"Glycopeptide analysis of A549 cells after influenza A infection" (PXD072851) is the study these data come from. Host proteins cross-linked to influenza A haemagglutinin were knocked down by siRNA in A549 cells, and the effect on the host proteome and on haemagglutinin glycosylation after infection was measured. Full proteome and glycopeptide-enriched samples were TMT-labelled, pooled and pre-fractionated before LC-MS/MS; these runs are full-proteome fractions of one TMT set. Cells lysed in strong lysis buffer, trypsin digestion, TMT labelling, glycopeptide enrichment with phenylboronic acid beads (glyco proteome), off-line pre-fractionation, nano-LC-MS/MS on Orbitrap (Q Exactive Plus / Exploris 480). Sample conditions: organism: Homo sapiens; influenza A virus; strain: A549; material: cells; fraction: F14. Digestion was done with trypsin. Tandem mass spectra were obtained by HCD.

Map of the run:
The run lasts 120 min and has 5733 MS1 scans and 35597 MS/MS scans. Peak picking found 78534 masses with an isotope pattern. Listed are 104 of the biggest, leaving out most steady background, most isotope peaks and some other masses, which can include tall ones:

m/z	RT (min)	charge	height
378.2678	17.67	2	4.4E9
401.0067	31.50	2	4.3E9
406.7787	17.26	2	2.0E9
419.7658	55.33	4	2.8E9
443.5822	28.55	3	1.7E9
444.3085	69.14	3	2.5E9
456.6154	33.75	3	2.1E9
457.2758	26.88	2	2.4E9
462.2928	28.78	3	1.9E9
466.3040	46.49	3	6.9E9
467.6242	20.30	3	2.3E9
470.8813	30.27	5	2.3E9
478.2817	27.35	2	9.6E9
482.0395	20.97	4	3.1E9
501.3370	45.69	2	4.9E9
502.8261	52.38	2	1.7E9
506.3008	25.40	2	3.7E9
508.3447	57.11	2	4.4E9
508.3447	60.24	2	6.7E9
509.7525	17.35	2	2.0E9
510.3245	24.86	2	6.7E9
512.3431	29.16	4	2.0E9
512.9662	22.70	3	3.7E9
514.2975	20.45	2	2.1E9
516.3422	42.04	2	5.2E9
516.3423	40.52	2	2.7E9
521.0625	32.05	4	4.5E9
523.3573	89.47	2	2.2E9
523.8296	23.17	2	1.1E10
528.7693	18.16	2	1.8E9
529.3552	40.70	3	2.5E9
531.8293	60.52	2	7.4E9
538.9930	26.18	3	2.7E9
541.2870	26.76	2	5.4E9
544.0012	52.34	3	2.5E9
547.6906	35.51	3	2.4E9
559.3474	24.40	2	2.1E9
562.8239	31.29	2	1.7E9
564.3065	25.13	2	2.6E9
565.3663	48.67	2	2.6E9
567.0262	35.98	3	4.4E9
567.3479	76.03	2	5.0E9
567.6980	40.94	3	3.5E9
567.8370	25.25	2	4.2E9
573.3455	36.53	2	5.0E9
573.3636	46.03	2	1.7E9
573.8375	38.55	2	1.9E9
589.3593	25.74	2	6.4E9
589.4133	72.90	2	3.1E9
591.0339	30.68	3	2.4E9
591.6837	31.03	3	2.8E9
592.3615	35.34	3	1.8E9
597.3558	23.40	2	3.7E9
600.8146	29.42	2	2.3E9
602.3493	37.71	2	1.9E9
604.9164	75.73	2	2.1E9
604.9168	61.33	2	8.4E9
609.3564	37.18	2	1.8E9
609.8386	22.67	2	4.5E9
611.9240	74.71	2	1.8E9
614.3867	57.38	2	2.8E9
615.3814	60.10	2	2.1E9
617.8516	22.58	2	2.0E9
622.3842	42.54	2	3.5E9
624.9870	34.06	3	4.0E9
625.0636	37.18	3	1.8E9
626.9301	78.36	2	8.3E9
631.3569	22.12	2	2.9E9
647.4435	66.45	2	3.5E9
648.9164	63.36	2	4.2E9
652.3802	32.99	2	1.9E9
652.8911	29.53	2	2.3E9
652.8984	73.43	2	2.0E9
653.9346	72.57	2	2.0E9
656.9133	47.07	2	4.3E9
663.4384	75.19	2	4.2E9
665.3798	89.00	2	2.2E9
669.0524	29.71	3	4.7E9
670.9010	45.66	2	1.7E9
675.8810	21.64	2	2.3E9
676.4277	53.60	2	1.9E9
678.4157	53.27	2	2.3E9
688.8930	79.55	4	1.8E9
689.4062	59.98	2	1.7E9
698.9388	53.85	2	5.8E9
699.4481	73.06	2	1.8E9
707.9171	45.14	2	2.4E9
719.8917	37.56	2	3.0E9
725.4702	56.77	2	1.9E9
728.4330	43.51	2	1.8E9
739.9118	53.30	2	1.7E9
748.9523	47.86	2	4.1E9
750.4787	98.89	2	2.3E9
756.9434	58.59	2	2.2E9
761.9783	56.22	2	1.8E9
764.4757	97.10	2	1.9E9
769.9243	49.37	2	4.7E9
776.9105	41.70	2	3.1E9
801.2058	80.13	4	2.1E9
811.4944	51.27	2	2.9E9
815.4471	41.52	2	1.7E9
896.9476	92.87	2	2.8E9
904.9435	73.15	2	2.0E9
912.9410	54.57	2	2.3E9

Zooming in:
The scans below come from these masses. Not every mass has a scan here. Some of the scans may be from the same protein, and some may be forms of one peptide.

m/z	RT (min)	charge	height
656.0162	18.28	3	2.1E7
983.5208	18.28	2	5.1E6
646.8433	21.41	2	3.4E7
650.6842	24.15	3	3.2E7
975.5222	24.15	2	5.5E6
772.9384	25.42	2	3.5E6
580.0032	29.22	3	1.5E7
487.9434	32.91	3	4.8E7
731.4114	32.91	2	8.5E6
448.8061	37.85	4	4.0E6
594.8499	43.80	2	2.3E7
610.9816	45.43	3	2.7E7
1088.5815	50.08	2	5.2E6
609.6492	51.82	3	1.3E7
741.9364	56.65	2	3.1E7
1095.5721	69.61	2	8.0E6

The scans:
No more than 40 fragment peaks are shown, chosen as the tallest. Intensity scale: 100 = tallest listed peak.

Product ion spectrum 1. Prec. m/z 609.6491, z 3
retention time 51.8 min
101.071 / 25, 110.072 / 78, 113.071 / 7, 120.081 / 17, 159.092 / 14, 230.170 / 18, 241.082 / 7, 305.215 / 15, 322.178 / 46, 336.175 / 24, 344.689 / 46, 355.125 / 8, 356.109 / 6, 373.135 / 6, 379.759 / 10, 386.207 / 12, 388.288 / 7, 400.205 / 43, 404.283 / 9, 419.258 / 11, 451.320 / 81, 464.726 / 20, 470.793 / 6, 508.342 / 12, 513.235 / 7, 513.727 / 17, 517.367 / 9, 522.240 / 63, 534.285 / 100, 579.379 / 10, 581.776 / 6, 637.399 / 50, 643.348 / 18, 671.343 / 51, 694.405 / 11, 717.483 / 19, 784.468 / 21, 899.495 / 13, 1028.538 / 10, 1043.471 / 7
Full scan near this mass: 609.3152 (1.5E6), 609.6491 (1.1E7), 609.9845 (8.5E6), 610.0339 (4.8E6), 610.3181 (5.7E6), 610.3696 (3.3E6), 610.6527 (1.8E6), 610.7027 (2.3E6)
Candidates, best first:
1. (tmtpro)-NDHQEDFWK(tmtpro) | firm
Peak identities:
451.320 → y1
637.399 → y2
784.468 → y3
899.495 → y4
1028.538 → y5
419.258 → b1
534.285 → b2
671.343 → b3
336.175 → b3^2+
400.205 → b4^2+
464.726 → b5^2+
1043.471 → b6
522.240 → b6^2+
513.235 → b6-H2O^2+
513.727 → b6-NH3^2+
643.348 → a3
355.125 → int. QED-H2O
373.135 → int. QED
101.071 → Q immonium
110.072 → H immonium
120.081 → F immonium
159.092 → W immonium
305.215 → whole tag

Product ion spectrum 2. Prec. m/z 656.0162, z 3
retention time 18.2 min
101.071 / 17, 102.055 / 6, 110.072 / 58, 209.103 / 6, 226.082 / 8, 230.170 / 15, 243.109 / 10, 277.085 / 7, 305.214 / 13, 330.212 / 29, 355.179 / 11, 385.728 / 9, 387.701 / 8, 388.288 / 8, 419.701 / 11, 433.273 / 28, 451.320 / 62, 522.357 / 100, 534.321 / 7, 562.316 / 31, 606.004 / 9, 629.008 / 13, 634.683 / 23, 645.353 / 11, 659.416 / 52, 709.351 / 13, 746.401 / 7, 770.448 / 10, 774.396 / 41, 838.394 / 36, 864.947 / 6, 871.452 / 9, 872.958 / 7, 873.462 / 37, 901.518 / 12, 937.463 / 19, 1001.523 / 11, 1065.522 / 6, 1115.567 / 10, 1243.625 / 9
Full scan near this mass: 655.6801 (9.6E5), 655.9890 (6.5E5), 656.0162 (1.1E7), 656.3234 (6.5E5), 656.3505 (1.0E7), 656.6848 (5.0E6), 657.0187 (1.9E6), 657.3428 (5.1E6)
Candidates, best first:
1. (tmtpro)-QEM(ox)EVQNQHAK(tmtpro) | firm
Peak identities:
451.320 → y1
522.357 → y2
659.416 → y3
330.212 → y3^2+
901.518 → y5
433.273 → b1
562.316 → b2
709.351 → b3
838.394 → b4
937.463 → b5
1065.522 → b6
770.448 → y4-NH3
385.728 → y4-NH3^2+
645.353 → b3-CH4SO
774.396 → b4-CH4SO
873.462 → b5-CH4SO
1001.523 → b6-CH4SO
1115.567 → b7-CH4SO
1243.625 → b8-CH4SO
534.321 → a2
634.683 → precursor-CH4SO^3+
209.103 → int. HA
243.109 → int. QN
277.085 → int. EM(ox)
101.071 → Q immonium
102.055 → E immonium
110.072 → H immonium
305.214 → whole tag

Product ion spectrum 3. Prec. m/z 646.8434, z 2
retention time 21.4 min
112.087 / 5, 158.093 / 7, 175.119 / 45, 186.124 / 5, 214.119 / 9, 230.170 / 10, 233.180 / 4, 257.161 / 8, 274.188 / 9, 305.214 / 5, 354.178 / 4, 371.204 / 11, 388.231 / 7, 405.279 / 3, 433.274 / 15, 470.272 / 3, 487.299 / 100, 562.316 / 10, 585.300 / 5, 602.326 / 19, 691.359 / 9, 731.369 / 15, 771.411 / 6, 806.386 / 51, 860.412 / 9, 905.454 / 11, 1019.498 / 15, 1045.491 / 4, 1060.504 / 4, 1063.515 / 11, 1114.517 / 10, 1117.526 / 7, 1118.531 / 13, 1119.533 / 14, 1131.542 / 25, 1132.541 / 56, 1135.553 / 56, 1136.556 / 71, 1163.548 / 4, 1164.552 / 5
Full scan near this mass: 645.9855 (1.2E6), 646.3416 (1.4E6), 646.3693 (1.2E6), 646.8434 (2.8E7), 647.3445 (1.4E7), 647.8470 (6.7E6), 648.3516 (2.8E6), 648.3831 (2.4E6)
Candidates, best first:
1. (tmtpro)-QEEDVNVR | firm
Peak identities:
175.119 → y1
274.188 → y2
388.231 → y3
487.299 → y4
602.326 → y5
731.369 → y6
860.412 → y7
433.274 → b1
562.316 → b2
691.359 → b3
806.386 → b4
905.454 → b5
1019.498 → b6
158.093 → y1-NH3
257.161 → y2-NH3
371.204 → y3-NH3
470.272 → y4-NH3
585.300 → y5-NH3
405.279 → a1
186.124 → int. VN-CO
214.119 → int. VN
112.087 → R-NH3 immonium
305.214 → whole tag

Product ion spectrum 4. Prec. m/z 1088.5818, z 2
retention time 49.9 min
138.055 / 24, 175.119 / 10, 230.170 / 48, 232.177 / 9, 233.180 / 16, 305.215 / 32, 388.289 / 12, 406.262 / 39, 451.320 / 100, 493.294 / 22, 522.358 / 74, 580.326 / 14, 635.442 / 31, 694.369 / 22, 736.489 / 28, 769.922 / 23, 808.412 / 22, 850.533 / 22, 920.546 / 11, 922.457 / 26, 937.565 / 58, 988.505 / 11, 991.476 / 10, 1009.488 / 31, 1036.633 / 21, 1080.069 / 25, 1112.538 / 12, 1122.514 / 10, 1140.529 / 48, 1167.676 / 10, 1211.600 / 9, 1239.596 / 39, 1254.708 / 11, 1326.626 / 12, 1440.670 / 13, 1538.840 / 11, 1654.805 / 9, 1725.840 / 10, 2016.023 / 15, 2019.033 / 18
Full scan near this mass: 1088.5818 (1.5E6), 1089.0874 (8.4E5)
Candidates, best first:
1. (tmtpro)-TSSNNNSMVSNTLAK(tmtpro) | firm
Peak identities:
451.320 → y1
522.358 → y2
635.442 → y3
736.489 → y4
850.533 → y5
937.565 → y6
1036.633 → y7
1167.676 → y8
1254.708 → y9
406.262 → b1
493.294 → b2
580.326 → b3
694.369 → b4
808.412 → b5
922.457 → b6
1009.488 → b7
1140.529 → b8
1239.596 → b9
1326.626 → b10
1440.670 → b11
1654.805 → b13
1725.840 → b14
920.546 → y6-NH3
991.476 → b7-H2O
1122.514 → b8-H2O
1112.538 → a8
1211.600 → a9
1080.069 → precursor-NH3^2+
305.215 → whole tag

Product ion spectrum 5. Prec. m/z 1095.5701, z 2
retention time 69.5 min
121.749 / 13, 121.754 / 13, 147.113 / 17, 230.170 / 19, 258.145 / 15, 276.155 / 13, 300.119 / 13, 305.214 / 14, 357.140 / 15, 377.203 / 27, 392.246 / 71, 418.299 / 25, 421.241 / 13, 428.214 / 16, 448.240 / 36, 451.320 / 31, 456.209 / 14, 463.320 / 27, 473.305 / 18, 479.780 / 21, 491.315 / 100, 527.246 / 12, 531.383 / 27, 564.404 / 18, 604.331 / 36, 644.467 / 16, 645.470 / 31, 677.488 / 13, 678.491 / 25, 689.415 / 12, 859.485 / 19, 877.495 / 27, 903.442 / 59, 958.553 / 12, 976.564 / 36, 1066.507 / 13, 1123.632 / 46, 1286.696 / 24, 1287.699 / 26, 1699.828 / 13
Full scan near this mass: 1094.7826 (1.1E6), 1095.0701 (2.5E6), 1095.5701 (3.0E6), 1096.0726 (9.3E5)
Candidates, best first: no confident match

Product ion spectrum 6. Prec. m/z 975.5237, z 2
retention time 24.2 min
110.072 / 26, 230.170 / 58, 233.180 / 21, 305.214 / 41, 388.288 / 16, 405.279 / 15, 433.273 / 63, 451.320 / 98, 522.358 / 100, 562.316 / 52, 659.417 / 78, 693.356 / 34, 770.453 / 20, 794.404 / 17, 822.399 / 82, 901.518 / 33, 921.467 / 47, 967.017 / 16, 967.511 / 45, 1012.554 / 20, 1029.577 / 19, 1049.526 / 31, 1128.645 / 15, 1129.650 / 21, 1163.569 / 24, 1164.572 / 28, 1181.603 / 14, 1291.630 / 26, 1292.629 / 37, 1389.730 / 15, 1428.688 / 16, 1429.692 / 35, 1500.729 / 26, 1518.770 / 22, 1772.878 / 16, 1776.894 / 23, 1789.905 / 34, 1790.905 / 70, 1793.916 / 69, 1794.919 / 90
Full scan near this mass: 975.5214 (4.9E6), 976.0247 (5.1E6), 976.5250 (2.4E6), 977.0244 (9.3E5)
Compared with scan 2, this peptide measures about 15.99 Da lighter. Recurring here: scan 2's b1, b2, y1, y2, y3 and y5. Shifted by that mass: scan 2's b3 to 693.356, b4 to 822.399, b5 to 921.467, b6 to 1049.526.
Candidates, best first:
1. (tmtpro)-QEMEVQNQHAK(tmtpro) | firm
Peak identities:
451.320 → y1
522.358 → y2
659.417 → y3
901.518 → y5
1029.577 → y6
1128.645 → y7
433.273 → b1
562.316 → b2
693.356 → b3
822.399 → b4
921.467 → b5
1049.526 → b6
1163.569 → b7
1291.630 → b8
1428.688 → b9
770.453 → y4-NH3
1012.554 → y6-NH3
405.279 → a1
794.404 → a4
967.017 → precursor-NH3^2+
110.072 → H immonium
305.214 → whole tag
1129.650 → y7 isotope
1164.572 → b7 isotope
1292.629 → b8 isotope

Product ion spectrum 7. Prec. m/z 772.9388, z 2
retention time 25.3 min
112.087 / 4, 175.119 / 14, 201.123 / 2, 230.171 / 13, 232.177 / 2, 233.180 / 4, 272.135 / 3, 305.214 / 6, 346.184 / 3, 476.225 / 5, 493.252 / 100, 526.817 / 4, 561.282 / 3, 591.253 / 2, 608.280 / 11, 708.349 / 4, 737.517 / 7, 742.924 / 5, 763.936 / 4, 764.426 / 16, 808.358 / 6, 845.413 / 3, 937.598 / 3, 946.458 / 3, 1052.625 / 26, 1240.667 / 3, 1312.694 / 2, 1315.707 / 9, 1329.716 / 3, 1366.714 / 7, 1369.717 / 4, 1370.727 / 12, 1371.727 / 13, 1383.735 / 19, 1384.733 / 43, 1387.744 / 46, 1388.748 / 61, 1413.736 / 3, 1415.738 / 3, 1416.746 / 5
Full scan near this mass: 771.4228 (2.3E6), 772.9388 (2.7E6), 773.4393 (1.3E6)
Candidates, best first:
1. (tmtpro)-K(tmtpro)AEDFGNR | firm
Peak identities:
175.119 → y1
346.184 → y3
493.252 → y4
608.280 → y5
808.358 → y7
737.517 → b1
937.598 → b3
1052.625 → b4
526.817 → b4^2+
272.135 → y2-NH3
476.225 → y4-NH3
591.253 → y5-NH3
763.936 → precursor-H2O^2+
764.426 → precursor-NH3^2+
112.087 → R-NH3 immonium
305.214 → whole tag

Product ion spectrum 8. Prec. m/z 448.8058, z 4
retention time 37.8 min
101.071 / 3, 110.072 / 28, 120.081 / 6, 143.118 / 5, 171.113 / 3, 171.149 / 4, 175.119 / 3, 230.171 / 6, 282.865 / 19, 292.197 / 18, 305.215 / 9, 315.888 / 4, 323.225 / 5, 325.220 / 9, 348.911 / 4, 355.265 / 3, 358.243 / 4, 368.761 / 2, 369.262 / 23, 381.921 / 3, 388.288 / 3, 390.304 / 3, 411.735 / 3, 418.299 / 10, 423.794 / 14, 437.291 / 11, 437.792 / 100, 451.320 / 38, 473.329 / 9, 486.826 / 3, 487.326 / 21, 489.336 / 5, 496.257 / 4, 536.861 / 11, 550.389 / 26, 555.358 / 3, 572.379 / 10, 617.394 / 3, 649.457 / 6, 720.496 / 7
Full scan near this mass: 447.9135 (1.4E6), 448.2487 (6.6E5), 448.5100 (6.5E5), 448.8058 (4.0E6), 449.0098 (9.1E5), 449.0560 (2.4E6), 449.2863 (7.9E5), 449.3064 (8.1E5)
Candidates, best first:
1. (tmtpro)-K(tmtpro)HVVAVVK(tmtpro) | firm
Peak identities:
451.320 → y1
550.389 → y2
649.457 → y3
720.496 → y4
369.262 → b1^2+
437.792 → b2^2+
292.197 → b2^3+
487.326 → b3^2+
325.220 → b3^3+
536.861 → b4^2+
358.243 → b4^3+
572.379 → b5^2+
381.921 → b5^3+
143.118 → int. VA-CO
171.113 → int. VA
110.072 → H immonium
305.215 → whole tag

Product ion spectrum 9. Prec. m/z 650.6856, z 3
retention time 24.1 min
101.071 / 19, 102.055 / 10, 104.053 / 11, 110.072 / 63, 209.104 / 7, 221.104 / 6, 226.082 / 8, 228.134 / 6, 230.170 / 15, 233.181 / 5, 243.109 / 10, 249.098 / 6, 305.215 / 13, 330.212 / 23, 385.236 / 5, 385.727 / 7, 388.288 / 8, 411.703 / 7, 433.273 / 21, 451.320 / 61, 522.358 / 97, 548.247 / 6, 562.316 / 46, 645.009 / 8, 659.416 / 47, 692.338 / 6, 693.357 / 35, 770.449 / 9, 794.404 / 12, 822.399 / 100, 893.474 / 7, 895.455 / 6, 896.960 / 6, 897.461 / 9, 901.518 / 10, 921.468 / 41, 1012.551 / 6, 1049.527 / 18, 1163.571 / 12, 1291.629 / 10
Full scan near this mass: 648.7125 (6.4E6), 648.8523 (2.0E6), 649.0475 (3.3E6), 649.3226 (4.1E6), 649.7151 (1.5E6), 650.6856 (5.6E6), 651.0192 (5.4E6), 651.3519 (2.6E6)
The same neutral mass as scan 6, at another charge and at about the same time. The peaks in common include that scan's b5, b6, b7, b8, y1, y2, y3 and y5.
Candidates, best first:
1. (tmtpro)-QEMEVQNQHAK(tmtpro) | firm
Peak identities:
451.320 → y1
522.358 → y2
659.416 → y3
330.212 → y3^2+
901.518 → y5
433.273 → b1
562.316 → b2
693.357 → b3
822.399 → b4
921.468 → b5
1049.527 → b6
1163.571 → b7
1291.629 → b8
770.449 → y4-NH3
385.727 → y4-NH3^2+
1012.551 → y6-NH3
794.404 → a4
893.474 → a5
645.009 → precursor-NH3^3+
209.104 → int. HA
228.134 → int. VQ
243.109 → int. QN
101.071 → Q immonium
102.055 → E immonium
104.053 → M immonium
110.072 → H immonium
305.215 → whole tag

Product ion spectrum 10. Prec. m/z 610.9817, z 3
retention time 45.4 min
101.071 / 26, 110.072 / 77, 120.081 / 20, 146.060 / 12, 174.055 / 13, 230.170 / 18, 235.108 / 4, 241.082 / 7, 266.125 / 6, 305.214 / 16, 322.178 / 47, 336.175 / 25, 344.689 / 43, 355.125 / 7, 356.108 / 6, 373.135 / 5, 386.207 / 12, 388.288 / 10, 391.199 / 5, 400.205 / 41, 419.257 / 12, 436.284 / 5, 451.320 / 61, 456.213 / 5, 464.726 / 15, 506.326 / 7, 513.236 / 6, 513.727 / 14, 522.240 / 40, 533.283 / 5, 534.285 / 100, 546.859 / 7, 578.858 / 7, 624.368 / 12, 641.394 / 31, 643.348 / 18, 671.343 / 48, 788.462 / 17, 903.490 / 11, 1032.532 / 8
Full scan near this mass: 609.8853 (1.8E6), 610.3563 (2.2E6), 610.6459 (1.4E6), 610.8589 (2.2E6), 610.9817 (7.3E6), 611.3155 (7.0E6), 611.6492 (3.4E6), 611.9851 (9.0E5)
Compared with scan 1, the neutral mass is about 4.00 Da heavier. The peaks in common include that scan's b1, b2, b3, b3^2+, b4^2+, b5^2+, b6^2+ and y1. Moved by the same mass: scan 1's y2 to 641.394, y3 to 788.462, y4 to 903.490, y5 to 1032.532.
Candidates, best first:
1. (tmtpro)-NDHQEDFW(kyn)K(tmtpro) | good
Peak identities:
451.320 → y1
641.394 → y2
788.462 → y3
903.490 → y4
1032.532 → y5
419.257 → b1
534.285 → b2
671.343 → b3
336.175 → b3^2+
400.205 → b4^2+
464.726 → b5^2+
522.240 → b6^2+
624.368 → y2-NH3
391.199 → b4-H2O^2+
456.213 → b5-NH3^2+
513.236 → b6-H2O^2+
513.727 → b6-NH3^2+
643.348 → a3
266.125 → int. HQ
355.125 → int. QED-H2O
373.135 → int. QED
101.071 → Q immonium
110.072 → H immonium
120.081 → F immonium
305.214 → whole tag

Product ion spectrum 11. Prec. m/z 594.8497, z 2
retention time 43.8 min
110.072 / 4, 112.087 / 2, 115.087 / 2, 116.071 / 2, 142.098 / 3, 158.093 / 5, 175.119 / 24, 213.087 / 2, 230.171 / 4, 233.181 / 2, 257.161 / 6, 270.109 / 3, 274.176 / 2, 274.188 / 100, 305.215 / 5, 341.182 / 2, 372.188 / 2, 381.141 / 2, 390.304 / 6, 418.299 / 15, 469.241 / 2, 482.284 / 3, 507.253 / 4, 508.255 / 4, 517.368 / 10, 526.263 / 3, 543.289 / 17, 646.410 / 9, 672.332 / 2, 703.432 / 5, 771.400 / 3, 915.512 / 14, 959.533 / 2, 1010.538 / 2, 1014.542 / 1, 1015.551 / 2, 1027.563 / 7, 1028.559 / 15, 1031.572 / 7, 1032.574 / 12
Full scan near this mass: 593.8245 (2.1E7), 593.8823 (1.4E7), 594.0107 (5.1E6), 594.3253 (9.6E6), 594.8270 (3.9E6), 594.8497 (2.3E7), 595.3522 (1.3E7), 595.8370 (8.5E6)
Candidates, best first:
1. (tmtpro)-LVEGPDVR | firm
Peak identities:
175.119 → y1
274.188 → y2
543.289 → y5
672.332 → y6
771.400 → y7
418.299 → b1
517.368 → b2
646.410 → b3
703.432 → b4
915.512 → b6
158.093 → y1-NH3
257.161 → y2-NH3
372.188 → y3-NH3
469.241 → y4-NH3
526.263 → y5-NH3
390.304 → a1
213.087 → int. PD
270.109 → int. GPD
112.087 → R-NH3 immonium
305.215 → whole tag

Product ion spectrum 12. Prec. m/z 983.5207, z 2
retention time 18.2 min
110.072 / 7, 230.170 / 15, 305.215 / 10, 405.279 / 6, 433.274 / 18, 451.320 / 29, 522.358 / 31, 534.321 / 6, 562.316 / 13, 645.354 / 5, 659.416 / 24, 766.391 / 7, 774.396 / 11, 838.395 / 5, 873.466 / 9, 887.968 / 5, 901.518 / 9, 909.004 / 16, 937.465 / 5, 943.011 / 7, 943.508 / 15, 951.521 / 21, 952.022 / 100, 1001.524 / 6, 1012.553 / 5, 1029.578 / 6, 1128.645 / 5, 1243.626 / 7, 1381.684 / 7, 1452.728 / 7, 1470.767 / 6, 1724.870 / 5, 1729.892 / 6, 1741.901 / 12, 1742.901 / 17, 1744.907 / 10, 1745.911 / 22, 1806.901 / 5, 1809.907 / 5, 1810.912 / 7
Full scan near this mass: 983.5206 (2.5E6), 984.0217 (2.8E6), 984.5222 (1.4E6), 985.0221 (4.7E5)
The same neutral mass as scan 2, in a different charge state and at about the same time. Shared peaks include scan 2's b1, b2, b4, b5, y1, y2, y3 and y5.
Candidates, best first:
1. (tmtpro)-QEM(ox)EVQNQHAK(tmtpro) | firm
Peak identities:
451.320 → y1
522.358 → y2
659.416 → y3
901.518 → y5
1029.578 → y6
1128.645 → y7
433.274 → b1
562.316 → b2
838.395 → b4
937.465 → b5
1012.553 → y6-NH3
645.354 → b3-CH4SO
774.396 → b4-CH4SO
873.466 → b5-CH4SO
1001.524 → b6-CH4SO
1243.626 → b8-CH4SO
405.279 → a1
534.321 → a2
951.521 → precursor-CH4SO^2+
110.072 → H immonium
305.215 → whole tag

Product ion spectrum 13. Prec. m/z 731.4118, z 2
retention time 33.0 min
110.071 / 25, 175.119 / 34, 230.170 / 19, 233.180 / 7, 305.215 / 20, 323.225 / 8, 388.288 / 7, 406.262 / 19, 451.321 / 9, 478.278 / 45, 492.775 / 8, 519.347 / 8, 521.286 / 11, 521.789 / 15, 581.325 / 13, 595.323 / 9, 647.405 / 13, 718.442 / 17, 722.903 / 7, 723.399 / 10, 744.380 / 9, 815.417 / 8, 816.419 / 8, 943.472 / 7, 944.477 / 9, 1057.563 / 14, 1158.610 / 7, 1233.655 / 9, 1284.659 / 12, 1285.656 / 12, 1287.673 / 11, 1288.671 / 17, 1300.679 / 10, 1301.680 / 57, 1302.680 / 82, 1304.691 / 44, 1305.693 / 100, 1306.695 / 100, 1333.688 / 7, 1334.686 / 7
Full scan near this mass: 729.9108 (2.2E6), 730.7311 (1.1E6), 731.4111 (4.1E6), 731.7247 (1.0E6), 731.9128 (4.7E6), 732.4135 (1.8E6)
Candidates, best first:
1. (tmtpro)-TIQAHEGFVR | firm
Peak identities:
175.119 → y1
478.278 → y4
744.380 → y6
815.417 → y7
943.472 → y8
406.262 → b1
519.347 → b2
647.405 → b3
718.442 → b4
492.775 → b6^2+
521.286 → b7^2+
722.903 → precursor-NH3^2+
110.071 → H immonium
305.215 → whole tag
723.399 → precursor-NH3^2+ isotope
816.419 → y7 isotope

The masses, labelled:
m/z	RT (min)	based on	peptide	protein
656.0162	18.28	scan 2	(tmtpro)-QEM(ox)EVQNQHAK(tmtpro)	NBN
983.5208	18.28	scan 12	(tmtpro)-QEM(ox)EVQNQHAK(tmtpro)	NBN
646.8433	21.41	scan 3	(tmtpro)-QEEDVNVR	NBN
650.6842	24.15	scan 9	(tmtpro)-QEMEVQNQHAK(tmtpro)	NBN
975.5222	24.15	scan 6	(tmtpro)-QEMEVQNQHAK(tmtpro)	NBN
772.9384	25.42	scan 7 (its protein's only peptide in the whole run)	(tmtpro)-K(tmtpro)AEDFGNR	MAN1B1 (rests on one peptide)
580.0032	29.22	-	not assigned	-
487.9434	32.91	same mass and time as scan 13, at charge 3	(tmtpro)-TIQAHEGFVR	DCAF13
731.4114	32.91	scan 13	(tmtpro)-TIQAHEGFVR	DCAF13
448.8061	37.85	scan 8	(tmtpro)-K(tmtpro)HVVAVVK(tmtpro)	DCAF13
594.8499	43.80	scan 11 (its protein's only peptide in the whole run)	(tmtpro)-LVEGPDVR	MLYCD (rests on one peptide)
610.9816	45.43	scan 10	(tmtpro)-NDHQEDFW(kyn)K(tmtpro)	RNPEP
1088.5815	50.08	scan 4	(tmtpro)-TSSNNNSMVSNTLAK(tmtpro)	NBN
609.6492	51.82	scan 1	(tmtpro)-NDHQEDFWK(tmtpro)	RNPEP
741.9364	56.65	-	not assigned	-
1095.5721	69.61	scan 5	not assigned	-

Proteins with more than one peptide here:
- Scans 2, 3, 4, 6, 9 and 12: 3 peptides of Nibrin (NBN, O60934). These scans cover residues 409-423, 583-590 and 725-735 of its 754 residues.
- Scans 8 and 13: 2 peptides of DDB1- and CUL4-associated factor 13 (DCAF13, Q9NV06). These scans cover residues 104-113 and 438-445 of its 445 residues.